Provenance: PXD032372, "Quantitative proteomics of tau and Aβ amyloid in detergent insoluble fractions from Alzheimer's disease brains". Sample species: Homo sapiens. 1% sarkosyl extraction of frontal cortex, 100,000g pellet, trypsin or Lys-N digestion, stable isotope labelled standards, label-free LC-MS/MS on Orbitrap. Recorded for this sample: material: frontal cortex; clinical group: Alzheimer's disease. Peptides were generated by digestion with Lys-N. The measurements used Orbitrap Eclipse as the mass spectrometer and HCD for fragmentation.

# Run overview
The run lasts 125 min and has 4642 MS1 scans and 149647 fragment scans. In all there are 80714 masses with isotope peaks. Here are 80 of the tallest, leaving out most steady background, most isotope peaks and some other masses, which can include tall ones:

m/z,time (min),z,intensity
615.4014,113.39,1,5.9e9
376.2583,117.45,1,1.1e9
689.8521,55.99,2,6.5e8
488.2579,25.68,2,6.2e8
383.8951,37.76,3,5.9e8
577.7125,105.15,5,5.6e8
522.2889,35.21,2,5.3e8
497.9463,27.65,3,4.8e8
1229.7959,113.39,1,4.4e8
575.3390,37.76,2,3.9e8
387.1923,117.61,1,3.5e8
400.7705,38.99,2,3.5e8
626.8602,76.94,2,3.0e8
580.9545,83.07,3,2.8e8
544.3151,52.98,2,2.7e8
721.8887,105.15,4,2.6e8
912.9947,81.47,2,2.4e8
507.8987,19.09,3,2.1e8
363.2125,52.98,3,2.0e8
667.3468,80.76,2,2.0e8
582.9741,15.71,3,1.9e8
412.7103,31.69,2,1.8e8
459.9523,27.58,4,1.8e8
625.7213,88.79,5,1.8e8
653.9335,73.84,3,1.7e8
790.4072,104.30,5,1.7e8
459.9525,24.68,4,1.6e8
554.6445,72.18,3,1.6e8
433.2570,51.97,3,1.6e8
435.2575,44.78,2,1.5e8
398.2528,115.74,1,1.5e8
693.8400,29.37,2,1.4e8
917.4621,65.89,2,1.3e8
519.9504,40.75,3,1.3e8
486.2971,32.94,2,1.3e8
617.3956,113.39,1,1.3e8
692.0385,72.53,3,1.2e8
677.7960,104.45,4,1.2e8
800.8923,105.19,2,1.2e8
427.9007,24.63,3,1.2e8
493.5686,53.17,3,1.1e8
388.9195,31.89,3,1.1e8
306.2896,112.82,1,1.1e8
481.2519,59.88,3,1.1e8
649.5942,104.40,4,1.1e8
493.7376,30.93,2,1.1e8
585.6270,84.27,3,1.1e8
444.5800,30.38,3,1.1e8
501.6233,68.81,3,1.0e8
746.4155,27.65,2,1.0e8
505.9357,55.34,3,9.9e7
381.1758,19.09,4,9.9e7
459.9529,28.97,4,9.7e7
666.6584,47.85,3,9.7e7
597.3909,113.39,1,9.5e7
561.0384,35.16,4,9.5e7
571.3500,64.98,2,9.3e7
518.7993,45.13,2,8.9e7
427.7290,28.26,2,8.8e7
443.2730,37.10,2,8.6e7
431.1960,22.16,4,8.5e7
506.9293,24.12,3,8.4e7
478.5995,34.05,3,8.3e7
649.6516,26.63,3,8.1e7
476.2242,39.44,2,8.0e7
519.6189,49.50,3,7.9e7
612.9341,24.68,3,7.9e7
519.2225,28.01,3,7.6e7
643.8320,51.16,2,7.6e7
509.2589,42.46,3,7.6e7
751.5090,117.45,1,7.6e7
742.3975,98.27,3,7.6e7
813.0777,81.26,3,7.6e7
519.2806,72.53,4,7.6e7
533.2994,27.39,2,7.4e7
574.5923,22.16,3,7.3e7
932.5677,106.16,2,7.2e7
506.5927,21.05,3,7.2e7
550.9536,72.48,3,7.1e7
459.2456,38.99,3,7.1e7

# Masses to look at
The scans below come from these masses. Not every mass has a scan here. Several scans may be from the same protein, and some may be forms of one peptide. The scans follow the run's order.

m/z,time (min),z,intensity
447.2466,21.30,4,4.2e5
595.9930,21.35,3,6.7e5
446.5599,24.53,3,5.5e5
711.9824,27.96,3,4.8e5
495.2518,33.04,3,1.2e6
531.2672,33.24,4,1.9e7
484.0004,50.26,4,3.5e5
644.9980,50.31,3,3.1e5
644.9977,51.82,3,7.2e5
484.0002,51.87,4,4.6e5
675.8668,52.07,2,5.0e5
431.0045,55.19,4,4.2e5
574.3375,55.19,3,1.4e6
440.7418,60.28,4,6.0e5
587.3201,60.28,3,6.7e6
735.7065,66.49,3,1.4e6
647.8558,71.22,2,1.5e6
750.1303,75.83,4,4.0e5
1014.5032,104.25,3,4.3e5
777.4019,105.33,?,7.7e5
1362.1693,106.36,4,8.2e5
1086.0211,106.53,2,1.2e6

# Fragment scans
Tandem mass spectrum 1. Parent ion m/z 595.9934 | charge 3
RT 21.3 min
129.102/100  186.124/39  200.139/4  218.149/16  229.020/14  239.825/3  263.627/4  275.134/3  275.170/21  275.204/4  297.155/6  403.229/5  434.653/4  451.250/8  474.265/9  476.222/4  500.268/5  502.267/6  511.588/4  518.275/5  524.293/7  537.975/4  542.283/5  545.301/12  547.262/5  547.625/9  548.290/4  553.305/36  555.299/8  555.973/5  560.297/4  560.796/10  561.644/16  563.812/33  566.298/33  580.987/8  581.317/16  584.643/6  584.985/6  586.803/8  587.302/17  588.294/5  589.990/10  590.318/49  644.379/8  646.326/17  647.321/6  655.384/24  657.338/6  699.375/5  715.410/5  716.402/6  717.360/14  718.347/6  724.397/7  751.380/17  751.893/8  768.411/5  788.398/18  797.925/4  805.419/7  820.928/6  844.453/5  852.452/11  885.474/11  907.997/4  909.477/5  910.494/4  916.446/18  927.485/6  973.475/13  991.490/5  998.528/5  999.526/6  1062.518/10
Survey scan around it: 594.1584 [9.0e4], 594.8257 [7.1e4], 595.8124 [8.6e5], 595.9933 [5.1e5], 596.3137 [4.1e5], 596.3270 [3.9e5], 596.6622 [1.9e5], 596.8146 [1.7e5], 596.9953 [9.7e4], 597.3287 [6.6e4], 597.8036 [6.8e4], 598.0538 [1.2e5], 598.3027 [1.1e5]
Peptide: KRALADTENLRQRSQ (good, 90%)
Source protein: GrpE protein homolog 1, mitochondrial (GRPEL1, Q9HAV7)
Matched peaks: 451.250: y7²⁺, 500.268: b9²⁺, 518.275: y4, 548.290: b10-NH3²⁺, 566.298: y9²⁺, 589.990: precursor-H2O³⁺, 590.318: precursor-NH3³⁺, 655.384: b6, 657.338: y5-NH3, 751.380: y13²⁺, 768.411: b13-NH3²⁺, 820.928: y14-NH3²⁺, 885.474: b8, 999.526: b9
Likely also present: KAM[Oxidation]EAVAAQGKA (2+), giving 200.139: b2, 218.149: y2, 275.170: y3, 403.229: y4, 474.265: y5, 545.301: y6, 646.326: b6, 715.410: y8, 717.360: b7, 788.398: b8, 844.453: y9, 973.475: b10, 991.490: y10, 1062.518: y11

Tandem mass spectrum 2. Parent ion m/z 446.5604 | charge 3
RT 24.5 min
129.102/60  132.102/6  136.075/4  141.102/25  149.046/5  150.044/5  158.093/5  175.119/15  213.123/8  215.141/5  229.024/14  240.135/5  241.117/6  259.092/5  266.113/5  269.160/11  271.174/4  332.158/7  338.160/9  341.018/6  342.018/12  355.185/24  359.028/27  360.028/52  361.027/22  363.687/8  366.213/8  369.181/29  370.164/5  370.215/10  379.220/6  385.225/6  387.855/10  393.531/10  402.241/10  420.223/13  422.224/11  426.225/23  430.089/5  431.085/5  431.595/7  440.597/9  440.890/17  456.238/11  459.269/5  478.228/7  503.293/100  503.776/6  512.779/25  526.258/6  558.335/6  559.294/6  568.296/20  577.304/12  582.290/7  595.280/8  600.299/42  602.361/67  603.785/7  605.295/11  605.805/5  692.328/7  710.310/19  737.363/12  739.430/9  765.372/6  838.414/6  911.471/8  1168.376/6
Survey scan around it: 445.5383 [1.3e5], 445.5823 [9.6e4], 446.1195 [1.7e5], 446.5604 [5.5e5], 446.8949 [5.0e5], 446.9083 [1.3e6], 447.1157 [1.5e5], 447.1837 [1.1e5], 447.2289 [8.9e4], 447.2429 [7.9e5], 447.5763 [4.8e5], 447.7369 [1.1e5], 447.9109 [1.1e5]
Peptide: KEEIKDDNPHL (firm, 99%)
Source protein: GrpE protein homolog 1, mitochondrial (GRPEL1, Q9HAV7)
Matched peaks: 132.102: y1, 240.135: b2-H2O, 241.117: b2-NH3, 269.160: y2, 363.687: b6-NH3²⁺, 366.213: y3, 369.181: b3-H2O, 370.164: b3-NH3, 440.890: precursor-NH3³⁺, 478.228: b8-NH3²⁺, 526.258: b9-H2O²⁺, 595.280: y5, 603.785: b10²⁺, 605.295: y10²⁺, 710.310: y6, 838.414: y7

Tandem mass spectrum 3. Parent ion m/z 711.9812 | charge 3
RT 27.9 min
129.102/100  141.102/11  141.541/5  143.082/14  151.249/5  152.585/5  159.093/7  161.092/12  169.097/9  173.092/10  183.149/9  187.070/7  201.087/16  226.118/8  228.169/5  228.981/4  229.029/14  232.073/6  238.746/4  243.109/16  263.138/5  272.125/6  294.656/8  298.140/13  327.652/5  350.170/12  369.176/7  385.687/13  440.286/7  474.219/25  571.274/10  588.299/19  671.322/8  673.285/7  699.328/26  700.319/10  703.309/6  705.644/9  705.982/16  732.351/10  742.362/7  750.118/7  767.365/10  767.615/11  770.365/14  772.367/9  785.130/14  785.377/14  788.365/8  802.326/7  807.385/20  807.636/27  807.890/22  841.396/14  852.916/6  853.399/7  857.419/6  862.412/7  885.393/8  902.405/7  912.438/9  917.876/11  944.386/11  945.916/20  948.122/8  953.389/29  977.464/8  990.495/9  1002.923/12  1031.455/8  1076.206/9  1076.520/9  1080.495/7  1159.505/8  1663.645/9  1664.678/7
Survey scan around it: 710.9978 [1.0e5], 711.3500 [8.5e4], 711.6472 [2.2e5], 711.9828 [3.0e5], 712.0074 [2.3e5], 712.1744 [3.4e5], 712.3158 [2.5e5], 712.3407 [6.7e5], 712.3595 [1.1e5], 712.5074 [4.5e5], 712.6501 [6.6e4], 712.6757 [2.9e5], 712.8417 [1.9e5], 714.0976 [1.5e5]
Peptide: KVAC[Carbamidomethyl]AEEWQESRTEGEHS via the M+1 peak (firm, 99%)
Source protein: TIP41-like protein (TIPRL, O75663)
Matched peaks: 141.102: b3-H2O²⁺, 159.093: immonium W, 228.169: b2, 243.109: y2, 673.285: y11²⁺, 705.644: precursor-H2O³⁺, 705.982: precursor-NH3³⁺, 770.365: b7-H2O, 788.365: b7, 802.326: y13²⁺, 902.405: y8, 917.876: y15²⁺, 944.386: y16-H2O²⁺, 945.916: b16²⁺, 953.389: y16²⁺, 1002.923: y17²⁺, 1031.455: y9, 1159.505: y10

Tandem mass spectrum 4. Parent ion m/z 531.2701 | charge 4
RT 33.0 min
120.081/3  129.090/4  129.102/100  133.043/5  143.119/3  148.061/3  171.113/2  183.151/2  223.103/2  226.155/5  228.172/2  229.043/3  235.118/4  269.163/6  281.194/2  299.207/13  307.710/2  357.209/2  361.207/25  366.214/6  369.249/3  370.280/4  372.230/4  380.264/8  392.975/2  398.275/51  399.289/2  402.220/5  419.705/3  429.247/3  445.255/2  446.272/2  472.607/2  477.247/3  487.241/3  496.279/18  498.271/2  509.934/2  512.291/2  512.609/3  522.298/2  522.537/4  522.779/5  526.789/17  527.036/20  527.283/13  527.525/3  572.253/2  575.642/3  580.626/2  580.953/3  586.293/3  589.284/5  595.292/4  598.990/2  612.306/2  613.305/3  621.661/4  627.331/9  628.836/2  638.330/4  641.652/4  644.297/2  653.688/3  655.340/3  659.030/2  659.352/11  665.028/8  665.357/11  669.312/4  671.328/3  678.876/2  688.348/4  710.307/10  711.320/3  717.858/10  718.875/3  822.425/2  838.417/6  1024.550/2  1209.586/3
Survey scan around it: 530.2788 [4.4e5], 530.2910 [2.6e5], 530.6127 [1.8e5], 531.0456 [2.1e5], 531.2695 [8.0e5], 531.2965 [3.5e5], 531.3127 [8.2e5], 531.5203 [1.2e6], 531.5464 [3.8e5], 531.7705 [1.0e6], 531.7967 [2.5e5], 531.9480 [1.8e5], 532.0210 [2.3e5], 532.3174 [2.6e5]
Relative to scan 2, the neutral mass is about 784.39 Da heavier. Shared peaks include scan 2's y2, y3, y5, y6 and y7.
Peptide: KATQC[Carbamidomethyl]VPKEEIKDDNPHL (good, 90%)
Source protein: GrpE protein homolog 1, mitochondrial (GRPEL1, Q9HAV7)
Matched peaks: 133.043: immonium C(cam), 269.163: y2, 366.214: y3, 419.705: y7²⁺, 429.247: b4, 509.934: b13³⁺, 572.253: b5-NH3, 586.293: b10²⁺, 589.284: b5, 595.292: y5, 641.652: y16³⁺, 671.328: b6-NH3, 688.348: b6, 710.307: y6, 717.858: y12²⁺, 838.417: y7, 1209.586: y10

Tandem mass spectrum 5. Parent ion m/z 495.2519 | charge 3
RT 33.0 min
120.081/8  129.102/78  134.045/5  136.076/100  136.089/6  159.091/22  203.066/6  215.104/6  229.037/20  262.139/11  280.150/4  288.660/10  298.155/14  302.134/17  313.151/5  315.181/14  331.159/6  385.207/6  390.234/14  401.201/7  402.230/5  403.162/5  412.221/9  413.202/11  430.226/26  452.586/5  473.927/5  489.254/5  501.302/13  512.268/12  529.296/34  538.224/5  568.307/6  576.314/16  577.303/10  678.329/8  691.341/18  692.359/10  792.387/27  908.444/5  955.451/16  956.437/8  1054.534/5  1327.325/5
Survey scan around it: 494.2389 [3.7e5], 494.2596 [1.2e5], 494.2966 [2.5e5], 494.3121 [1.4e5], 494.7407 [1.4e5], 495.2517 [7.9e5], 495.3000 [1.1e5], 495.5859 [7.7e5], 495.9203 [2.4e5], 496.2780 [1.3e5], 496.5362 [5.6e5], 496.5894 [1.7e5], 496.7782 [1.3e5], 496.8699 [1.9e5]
Peptide: KSDVVYTDWKKD (firm, 99%)
Source protein: Alpha-1-acid glycoprotein 1 (ORM1, P02763)
Matched peaks: 134.045: y1, 136.076: immonium Y, 159.091: immonium W, 203.066: int. SD, 215.104: int. DV, 262.139: y2, 280.150: y4-NH3²⁺, 288.660: y4²⁺, 302.134: int. SDV, 313.151: b3-H2O, 315.181: int. WK, 331.159: b3, 390.234: y3, 401.201: int. SDVV, 403.162: int. TDW, 412.221: b4-H2O, 413.202: b4-NH3, 430.226: b4, 489.254: precursor-H2O³⁺, 501.302: a5, 512.268: b5-NH3, 529.296: b5, 576.314: y4, 577.303: y9²⁺, 678.329: y11²⁺, 691.341: y5, 692.359: b6, 792.387: y6, 908.444: b8, 955.451: y7, 1054.534: y8

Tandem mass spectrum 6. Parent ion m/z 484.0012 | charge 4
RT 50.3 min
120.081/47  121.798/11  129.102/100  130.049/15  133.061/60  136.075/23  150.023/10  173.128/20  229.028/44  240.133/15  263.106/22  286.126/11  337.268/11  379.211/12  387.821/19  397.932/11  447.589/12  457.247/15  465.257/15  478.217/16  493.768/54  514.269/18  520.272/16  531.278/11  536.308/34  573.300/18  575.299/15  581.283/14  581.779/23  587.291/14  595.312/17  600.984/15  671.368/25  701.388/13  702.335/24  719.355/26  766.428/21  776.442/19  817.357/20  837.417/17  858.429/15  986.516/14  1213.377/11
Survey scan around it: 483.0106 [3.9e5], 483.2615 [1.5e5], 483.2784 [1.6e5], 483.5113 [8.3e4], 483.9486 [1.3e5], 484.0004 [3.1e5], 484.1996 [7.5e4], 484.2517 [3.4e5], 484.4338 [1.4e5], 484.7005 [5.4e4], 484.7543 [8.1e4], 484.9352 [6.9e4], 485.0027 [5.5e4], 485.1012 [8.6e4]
Peptide: KEETRLATGLDGMRIEN (good, 90%)
Source protein: Opioid-binding protein/cell adhesion molecule (OPCML, Q14982)
Matched peaks: 133.061: y1, 240.133: b2-H2O, 379.211: b6²⁺, 465.257: b8²⁺, 493.768: b9²⁺, 514.269: y4-NH3, 520.272: b14³⁺, 531.278: y4, 600.984: b16³⁺, 702.335: y6-NH3, 719.355: y6, 817.357: y7-NH3, 986.516: b9

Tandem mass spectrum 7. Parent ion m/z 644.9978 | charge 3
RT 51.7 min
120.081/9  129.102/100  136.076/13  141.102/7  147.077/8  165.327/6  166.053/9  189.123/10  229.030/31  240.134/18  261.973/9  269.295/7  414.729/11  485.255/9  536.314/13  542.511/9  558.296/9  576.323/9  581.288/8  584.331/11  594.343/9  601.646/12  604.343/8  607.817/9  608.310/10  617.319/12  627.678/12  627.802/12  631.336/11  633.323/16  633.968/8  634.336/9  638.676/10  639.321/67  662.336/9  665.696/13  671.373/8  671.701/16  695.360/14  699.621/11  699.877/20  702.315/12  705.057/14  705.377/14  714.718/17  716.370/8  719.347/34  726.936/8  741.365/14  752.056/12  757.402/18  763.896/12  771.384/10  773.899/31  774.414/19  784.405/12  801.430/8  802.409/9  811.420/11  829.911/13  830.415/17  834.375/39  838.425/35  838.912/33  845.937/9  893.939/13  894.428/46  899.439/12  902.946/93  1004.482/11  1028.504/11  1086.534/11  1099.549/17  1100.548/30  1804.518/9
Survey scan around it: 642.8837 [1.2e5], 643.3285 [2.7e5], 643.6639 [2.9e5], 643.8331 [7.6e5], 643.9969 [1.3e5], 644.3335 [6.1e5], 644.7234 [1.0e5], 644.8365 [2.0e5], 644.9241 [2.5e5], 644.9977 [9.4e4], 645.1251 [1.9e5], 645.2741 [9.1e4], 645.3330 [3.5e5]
Peptide: KEETRLATGLDGMRIEN (firm, 99%)
Source protein: Opioid-binding protein/cell adhesion molecule (OPCML, Q14982)
Matched peaks: 240.134: b2-H2O, 414.729: b7²⁺, 485.255: b9-NH3²⁺, 607.817: b11²⁺, 639.321: precursor-NH3³⁺, 662.336: y5, 702.315: y6-NH3, 719.347: y6, 771.384: b14-NH3²⁺, 773.899: y14²⁺, 811.420: b7-NH3, 829.911: y15-NH3²⁺, 830.415: y15-NH3²⁺ M+1, 834.375: y7, 838.425: y15²⁺, 893.939: y16-H2O²⁺, 894.428: y16-NH3²⁺, 902.946: y16²⁺, 1004.482: y9

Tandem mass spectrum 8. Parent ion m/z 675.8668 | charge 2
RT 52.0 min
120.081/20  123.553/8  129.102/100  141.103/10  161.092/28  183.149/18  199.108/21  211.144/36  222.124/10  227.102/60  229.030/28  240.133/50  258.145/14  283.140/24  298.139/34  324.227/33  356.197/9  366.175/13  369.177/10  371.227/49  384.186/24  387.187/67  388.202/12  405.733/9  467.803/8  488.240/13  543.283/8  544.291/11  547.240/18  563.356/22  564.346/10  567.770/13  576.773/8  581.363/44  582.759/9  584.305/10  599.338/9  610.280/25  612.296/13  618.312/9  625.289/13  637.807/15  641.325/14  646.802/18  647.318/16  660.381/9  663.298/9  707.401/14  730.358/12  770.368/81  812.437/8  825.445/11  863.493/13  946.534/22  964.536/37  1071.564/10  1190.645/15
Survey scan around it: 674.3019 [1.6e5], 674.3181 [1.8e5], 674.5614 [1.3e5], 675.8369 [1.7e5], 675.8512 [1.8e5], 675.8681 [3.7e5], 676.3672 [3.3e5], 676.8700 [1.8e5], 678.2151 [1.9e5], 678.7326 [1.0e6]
Peptide: EKPLLPGQTPEAA (good, 90%)
Source protein: Protein NDRG2 (NDRG2, Q9UN36)
Matched peaks: 161.092: y2, 240.133: b2-H2O, 258.145: b2, 283.140: int. PGQ, 298.139: int. PEA, 324.227: int. PLL, 369.177: y4-H2O, 384.186: int. PGQT, 387.187: y4, 488.240: y5, 563.356: b5-H2O, 564.346: b5-NH3, 581.363: b5, 610.280: int. PGQTPE, 770.368: y8, 863.493: b8, 946.534: b9-H2O, 964.536: b9, 1190.645: b11

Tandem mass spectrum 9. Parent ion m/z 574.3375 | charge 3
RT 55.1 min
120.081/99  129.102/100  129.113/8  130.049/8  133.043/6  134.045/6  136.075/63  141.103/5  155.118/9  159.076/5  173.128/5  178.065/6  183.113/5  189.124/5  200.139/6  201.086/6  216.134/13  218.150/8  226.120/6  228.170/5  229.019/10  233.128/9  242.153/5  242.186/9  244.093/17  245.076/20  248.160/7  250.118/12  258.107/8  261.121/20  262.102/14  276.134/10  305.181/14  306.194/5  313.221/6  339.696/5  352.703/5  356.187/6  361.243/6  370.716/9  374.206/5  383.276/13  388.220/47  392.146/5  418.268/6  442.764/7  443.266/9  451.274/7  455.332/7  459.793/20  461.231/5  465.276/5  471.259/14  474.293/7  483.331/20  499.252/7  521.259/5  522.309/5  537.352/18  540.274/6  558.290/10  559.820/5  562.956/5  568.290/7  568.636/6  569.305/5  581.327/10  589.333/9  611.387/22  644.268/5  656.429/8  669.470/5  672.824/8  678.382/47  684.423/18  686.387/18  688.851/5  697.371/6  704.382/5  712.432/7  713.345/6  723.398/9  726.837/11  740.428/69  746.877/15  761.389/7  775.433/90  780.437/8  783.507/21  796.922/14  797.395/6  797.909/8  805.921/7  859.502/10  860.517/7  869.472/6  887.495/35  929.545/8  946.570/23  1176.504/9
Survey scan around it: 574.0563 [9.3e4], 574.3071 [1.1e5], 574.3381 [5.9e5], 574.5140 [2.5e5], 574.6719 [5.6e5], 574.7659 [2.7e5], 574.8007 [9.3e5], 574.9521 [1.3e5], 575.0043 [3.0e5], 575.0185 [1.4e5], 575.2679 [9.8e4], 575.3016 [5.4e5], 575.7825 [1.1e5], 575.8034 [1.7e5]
Peptide: KVKITVNYPPYISKA (firm, 99%)
Source protein: Opioid-binding protein/cell adhesion molecule (OPCML, Q14982)
Matched peaks: 136.075: immonium Y, 200.139: y2-H2O, 218.150: y2, 228.170: b2, 305.181: y3, 339.696: y6²⁺, 374.206: int. PYI, 388.220: y7²⁺, 418.268: y4, 465.276: b8-NH3²⁺, 471.259: int. PPYI, 522.309: b9²⁺, 558.290: int. PPYIS, 581.327: y5, 589.333: int. PYISK, 669.470: b6, 678.382: y6, 686.387: int. PPYISK, 775.433: y7, 783.507: b7, 929.545: b8-NH3, 946.570: b8
Likely also present: KLAGIQEFQD (2+), giving 134.045: y1, 242.186: b2, 262.102: y2, 313.221: b3, 483.331: b5, 611.387: b6, 740.428: b7, 887.495: b8

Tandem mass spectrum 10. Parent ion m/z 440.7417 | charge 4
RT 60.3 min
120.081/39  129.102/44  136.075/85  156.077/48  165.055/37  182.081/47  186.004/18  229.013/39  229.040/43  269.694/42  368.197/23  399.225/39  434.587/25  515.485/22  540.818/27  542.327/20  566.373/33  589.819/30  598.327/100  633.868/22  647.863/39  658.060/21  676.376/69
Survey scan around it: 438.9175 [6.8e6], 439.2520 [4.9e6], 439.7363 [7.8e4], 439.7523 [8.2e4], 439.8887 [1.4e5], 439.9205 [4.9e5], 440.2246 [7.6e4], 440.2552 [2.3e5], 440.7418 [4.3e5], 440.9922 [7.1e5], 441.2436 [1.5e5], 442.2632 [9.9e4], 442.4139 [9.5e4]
Peptide: KRPAILTYHDVGLNY (good, 90%)
Source protein: Protein NDRG2 (NDRG2, Q9UN36)
Matched peaks: 136.075: immonium Y, 182.081: y1, 399.225: b10³⁺, 540.818: b9²⁺, 566.373: b5, 589.819: b10-NH3²⁺, 598.327: b10²⁺, 647.863: b11²⁺, 676.376: b12²⁺

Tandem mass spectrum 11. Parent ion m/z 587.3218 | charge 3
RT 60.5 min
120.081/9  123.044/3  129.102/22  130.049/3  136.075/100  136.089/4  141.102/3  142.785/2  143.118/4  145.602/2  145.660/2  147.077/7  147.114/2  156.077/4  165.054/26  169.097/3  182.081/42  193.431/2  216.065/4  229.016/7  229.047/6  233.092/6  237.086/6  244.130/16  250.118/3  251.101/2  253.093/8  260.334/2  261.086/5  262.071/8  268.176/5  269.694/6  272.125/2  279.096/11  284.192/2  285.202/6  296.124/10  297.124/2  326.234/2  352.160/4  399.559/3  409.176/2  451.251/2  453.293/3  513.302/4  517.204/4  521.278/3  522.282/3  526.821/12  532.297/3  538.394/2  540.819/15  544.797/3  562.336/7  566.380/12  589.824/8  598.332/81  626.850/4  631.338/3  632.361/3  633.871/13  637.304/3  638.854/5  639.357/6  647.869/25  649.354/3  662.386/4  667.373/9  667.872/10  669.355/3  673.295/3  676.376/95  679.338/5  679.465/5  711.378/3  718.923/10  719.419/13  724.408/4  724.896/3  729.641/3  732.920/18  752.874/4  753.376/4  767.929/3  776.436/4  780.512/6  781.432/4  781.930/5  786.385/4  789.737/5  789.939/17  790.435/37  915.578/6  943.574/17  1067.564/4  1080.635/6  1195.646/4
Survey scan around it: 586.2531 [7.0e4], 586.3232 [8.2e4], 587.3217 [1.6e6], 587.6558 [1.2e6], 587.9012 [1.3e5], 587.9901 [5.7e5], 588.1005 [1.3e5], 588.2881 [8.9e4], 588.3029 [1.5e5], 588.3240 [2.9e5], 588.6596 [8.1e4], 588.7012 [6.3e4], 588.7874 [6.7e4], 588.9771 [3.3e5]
Same neutral mass as scan 10, at another charge and at about the same time. Recurring here: scan 10's b5, b9²⁺, b10²⁺, b11²⁺, b12²⁺ and y1.
Peptide: KRPAILTYHDVGLNY (firm, 99%)
Source protein: Protein NDRG2 (NDRG2, Q9UN36)
Matched peaks: 136.075: immonium Y, 141.102: int. PA-CO, 169.097: int. PA, 182.081: y1, 253.093: int. HD, 268.176: b2-NH3, 272.125: int. DVG, 279.096: y2-NH3, 285.202: b2, 296.124: y2, 352.160: int. HDV, 453.293: b4, 517.204: int. TYHD, 540.819: b9²⁺, 566.380: b5, 589.824: b10-NH3²⁺, 598.332: b10²⁺, 638.854: b11-H2O²⁺, 639.357: b11-NH3²⁺, 647.869: b11²⁺, 667.373: b12-H2O²⁺, 667.872: b12-NH3²⁺, 676.376: b12²⁺, 679.465: b6, 724.408: b13-NH3²⁺, 732.920: b13²⁺, 780.512: b7, 781.432: b14-NH3²⁺, 781.930: b14-NH3²⁺ M+1, 789.939: b14²⁺, 915.578: a8, 943.574: b8, 1080.635: b9, 1195.646: b10

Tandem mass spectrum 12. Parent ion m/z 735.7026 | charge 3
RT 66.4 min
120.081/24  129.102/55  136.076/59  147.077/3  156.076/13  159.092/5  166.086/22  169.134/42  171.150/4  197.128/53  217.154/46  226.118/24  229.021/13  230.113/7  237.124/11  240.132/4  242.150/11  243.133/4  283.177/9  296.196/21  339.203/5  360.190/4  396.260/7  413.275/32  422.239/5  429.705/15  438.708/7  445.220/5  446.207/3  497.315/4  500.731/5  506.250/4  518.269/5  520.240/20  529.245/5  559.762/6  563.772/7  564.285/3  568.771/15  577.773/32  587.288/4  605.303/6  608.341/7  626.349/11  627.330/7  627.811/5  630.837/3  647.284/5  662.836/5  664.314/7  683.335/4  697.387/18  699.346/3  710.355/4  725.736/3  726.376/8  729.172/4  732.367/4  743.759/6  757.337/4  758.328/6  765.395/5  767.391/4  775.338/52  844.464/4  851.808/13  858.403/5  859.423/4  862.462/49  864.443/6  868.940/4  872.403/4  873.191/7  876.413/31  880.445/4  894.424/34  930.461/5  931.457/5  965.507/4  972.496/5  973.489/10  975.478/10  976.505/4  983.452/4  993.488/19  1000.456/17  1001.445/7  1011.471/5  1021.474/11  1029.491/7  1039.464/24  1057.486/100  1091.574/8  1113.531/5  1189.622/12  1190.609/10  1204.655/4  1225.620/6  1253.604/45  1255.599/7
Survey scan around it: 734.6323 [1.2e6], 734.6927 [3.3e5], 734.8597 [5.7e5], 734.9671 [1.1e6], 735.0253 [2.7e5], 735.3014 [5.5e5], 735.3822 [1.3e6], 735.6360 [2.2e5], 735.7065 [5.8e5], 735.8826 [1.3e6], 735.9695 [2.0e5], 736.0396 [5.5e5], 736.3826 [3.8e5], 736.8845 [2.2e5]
Peptide: KMADSGGQPQLTQPGKLTEAF via the M+1 peak (good, 90%)
Source protein: Protein NDRG2 (NDRG2, Q9UN36)
Matched peaks: 120.081: immonium F, 166.086: y1, 237.124: y2, 446.207: b4, 500.731: b10²⁺, 647.284: b7, 757.337: b8-H2O, 758.328: b8-NH3, 775.338: b8, 844.464: y8-H2O, 862.462: y8, 872.403: b9, 972.496: y9-H2O, 973.489: y9-NH3, 975.478: b19-H2O²⁺, 1000.456: b10, 1029.491: y20-H2O²⁺, 1091.574: y10, 1113.531: b11, 1204.655: y11

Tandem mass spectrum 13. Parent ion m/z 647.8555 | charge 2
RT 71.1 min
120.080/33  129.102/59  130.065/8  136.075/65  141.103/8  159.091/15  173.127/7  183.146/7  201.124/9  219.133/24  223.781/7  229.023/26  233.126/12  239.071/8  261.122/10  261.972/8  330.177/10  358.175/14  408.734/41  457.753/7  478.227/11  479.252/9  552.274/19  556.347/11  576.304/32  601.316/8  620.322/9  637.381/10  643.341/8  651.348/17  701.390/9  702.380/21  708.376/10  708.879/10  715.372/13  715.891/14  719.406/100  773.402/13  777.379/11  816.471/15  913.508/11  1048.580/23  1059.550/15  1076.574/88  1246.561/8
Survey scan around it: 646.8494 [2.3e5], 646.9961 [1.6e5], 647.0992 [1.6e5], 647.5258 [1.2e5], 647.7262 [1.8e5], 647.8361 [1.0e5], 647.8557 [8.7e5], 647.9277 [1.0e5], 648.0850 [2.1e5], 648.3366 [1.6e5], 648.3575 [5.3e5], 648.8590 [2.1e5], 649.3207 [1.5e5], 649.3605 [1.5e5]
Peptide: KITVNYPPYIS (firm, 99%)
Source protein: Opioid-binding protein/cell adhesion molecule (OPCML, Q14982)
Matched peaks: 136.075: immonium Y, 201.124: y2-H2O, 219.133: y2, 233.126: int. YP-CO, 261.122: int. YP, 358.175: int. YPP, 408.734: b7²⁺, 478.227: int. TVNY, 479.252: y4, 556.347: b5, 576.304: y5, 701.390: b6-H2O, 702.380: b6-NH3, 719.406: b6, 816.471: b7, 913.508: b8, 1048.580: a9, 1059.550: b9-NH3, 1076.574: b9

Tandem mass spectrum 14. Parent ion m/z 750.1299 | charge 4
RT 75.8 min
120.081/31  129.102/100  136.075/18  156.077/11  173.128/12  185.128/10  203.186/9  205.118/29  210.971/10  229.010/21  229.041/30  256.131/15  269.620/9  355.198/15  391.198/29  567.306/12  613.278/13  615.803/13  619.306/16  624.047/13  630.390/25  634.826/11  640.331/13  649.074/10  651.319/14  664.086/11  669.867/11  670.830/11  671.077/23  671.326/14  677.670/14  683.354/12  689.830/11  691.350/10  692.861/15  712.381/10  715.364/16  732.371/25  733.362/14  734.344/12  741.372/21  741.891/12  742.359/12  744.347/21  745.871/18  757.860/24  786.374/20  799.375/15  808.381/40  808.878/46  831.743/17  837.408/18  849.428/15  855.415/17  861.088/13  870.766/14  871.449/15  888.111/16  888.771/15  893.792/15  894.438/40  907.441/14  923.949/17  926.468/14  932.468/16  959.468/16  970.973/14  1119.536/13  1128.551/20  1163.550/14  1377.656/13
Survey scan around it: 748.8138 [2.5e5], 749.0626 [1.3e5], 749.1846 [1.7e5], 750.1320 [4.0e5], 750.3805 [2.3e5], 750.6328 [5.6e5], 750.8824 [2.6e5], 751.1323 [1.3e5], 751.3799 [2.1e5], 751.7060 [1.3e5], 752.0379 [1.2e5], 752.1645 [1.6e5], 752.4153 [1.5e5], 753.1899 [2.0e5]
Peptide: KFDPYEHEALFHTPVEGKEPGTVALVS (good, 90%)
Source protein: GrpE protein homolog 1, mitochondrial (GRPEL1, Q9HAV7)
Matched peaks: 120.081: immonium F, 136.075: immonium Y, 205.118: y2, 256.131: int. PGT, 355.198: int. KEP, 391.198: b3, 615.803: b10²⁺, 640.331: int. PVEGKE, 651.319: b5, 745.871: precursor-NH3⁴⁺, 757.860: b12²⁺, 799.375: b13-H2O²⁺, 808.381: b13²⁺, 808.878: b13²⁺ M+1, 837.408: b22³⁺, 970.973: b16²⁺, 1119.536: b19-NH3²⁺, 1377.656: b11

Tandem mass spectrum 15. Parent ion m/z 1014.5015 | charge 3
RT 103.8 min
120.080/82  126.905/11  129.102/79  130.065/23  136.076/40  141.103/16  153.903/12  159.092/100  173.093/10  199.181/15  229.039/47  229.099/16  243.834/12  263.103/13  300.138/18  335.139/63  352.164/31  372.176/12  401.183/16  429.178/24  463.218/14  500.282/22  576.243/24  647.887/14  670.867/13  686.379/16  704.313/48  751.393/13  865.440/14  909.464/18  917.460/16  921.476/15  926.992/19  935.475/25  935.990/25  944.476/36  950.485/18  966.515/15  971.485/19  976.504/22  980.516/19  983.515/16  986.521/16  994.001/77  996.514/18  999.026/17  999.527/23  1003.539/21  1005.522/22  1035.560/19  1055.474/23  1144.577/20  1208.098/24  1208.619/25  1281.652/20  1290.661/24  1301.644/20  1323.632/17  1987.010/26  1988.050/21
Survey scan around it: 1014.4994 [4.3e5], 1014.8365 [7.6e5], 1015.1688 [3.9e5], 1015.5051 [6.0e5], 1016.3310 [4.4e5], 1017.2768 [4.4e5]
Peptide: KNTGVSVGQKGILSC[Carbamidomethyl]EASAVPMAEFQWF (good, 90%)
Source protein: Opioid-binding protein/cell adhesion molecule (OPCML, Q14982)
Matched peaks: 120.080: immonium F, 159.092: immonium W, 300.138: int. PMA, 352.164: y2, 429.178: int. PMAE, 500.282: b5, 576.243: int. PMAEF, 686.379: b7, 865.440: b17²⁺, 935.475: b19-H2O²⁺, 944.476: b19²⁺, 994.001: b20²⁺, 1055.474: y8, 1208.098: b24²⁺, 1281.652: b25²⁺, 1987.010: b20

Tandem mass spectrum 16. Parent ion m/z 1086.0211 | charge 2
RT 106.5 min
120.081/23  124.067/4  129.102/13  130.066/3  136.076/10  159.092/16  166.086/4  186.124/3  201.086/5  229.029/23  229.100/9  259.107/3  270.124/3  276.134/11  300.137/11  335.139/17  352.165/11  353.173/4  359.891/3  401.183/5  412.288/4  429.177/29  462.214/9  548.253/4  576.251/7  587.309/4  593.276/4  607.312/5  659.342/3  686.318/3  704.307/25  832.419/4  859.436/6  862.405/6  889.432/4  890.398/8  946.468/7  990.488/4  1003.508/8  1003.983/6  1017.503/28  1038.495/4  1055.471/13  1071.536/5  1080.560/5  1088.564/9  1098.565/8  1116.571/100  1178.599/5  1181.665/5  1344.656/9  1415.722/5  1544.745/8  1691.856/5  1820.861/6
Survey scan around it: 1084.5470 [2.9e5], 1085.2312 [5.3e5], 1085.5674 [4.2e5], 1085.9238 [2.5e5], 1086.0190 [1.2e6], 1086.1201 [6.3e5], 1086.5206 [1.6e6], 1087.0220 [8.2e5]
Compared with scan 15, this peptide measures about 870.46 Da lighter. Recurring here: that scan's y2 and y8. Moved by the same mass: that scan's b20 to 1116.571 (b11 here).
Peptide: KGILSC[Carbamidomethyl]EASAVPMAEFQWF (firm, 99%)
Source protein: Opioid-binding protein/cell adhesion molecule (OPCML, Q14982)
Matched peaks: 120.081: immonium F, 159.092: immonium W, 166.086: y1, 186.124: b2, 201.086: int. EA, 229.100: int. PM, 276.134: int. FQ, 300.137: int. PMA, 352.165: y2, 412.288: b4, 429.177: int. PMAE, 462.214: y3-H2O, 576.251: int. PMAEF, 607.312: b12²⁺, 659.342: b6, 704.307: int. PMAEFQ, 859.436: b8, 946.468: b9, 1017.503: b10, 1055.471: y8, 1098.565: b11-H2O, 1116.571: b11, 1344.656: b13, 1415.722: b14, 1544.745: b15

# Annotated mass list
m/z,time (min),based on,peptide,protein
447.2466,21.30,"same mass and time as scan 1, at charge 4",KRALADTENLRQRSQ,GRPEL1
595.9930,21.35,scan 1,KRALADTENLRQRSQ,GRPEL1
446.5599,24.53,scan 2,KEEIKDDNPHL,GRPEL1
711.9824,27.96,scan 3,KVAC[Carbamidomethyl]AEEWQESRTEGEHS via the M+1 peak,TIPRL
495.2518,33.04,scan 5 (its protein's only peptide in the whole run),KSDVVYTDWKKD,ORM1 (rests on one peptide)
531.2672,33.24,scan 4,KATQC[Carbamidomethyl]VPKEEIKDDNPHL,GRPEL1
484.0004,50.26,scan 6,KEETRLATGLDGMRIEN,OPCML
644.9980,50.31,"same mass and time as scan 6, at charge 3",KEETRLATGLDGMRIEN,OPCML
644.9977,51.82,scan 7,KEETRLATGLDGMRIEN,OPCML
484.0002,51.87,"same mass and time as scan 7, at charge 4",KEETRLATGLDGMRIEN,OPCML
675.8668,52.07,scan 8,EKPLLPGQTPEAA,NDRG2
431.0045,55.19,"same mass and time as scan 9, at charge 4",KVKITVNYPPYISKA,OPCML
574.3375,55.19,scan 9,KVKITVNYPPYISKA,OPCML
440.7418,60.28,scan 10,KRPAILTYHDVGLNY,NDRG2
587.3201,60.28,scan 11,KRPAILTYHDVGLNY,NDRG2
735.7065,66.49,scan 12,KMADSGGQPQLTQPGKLTEAF via the M+1 peak,NDRG2
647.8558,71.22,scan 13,KITVNYPPYIS,OPCML
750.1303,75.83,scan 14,KFDPYEHEALFHTPVEGKEPGTVALVS,GRPEL1
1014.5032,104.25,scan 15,KNTGVSVGQKGILSC[Carbamidomethyl]EASAVPMAEFQWF,OPCML
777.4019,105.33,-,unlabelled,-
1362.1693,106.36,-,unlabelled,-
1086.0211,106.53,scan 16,KGILSC[Carbamidomethyl]EASAVPMAEFQWF,OPCML

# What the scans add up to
- Scans 1, 2, 4 and 14: 4 peptides of GrpE protein homolog 1, mitochondrial (GRPEL1, Q9HAV7). These scans cover residues 79-93, 120-137 and 169-195 of its 217 residues.
- Scans 6, 7, 9, 13, 15 and 16: 5 peptides of Opioid-binding protein/cell adhesion molecule (OPCML, Q14982). These scans cover residues 215-274 of its 345 residues.
- Scans 8, 10, 11 and 12: 3 peptides of Protein NDRG2 (NDRG2, Q9UN36). These scans cover residues 12-24, 61-75 and 287-307 of its 371 residues.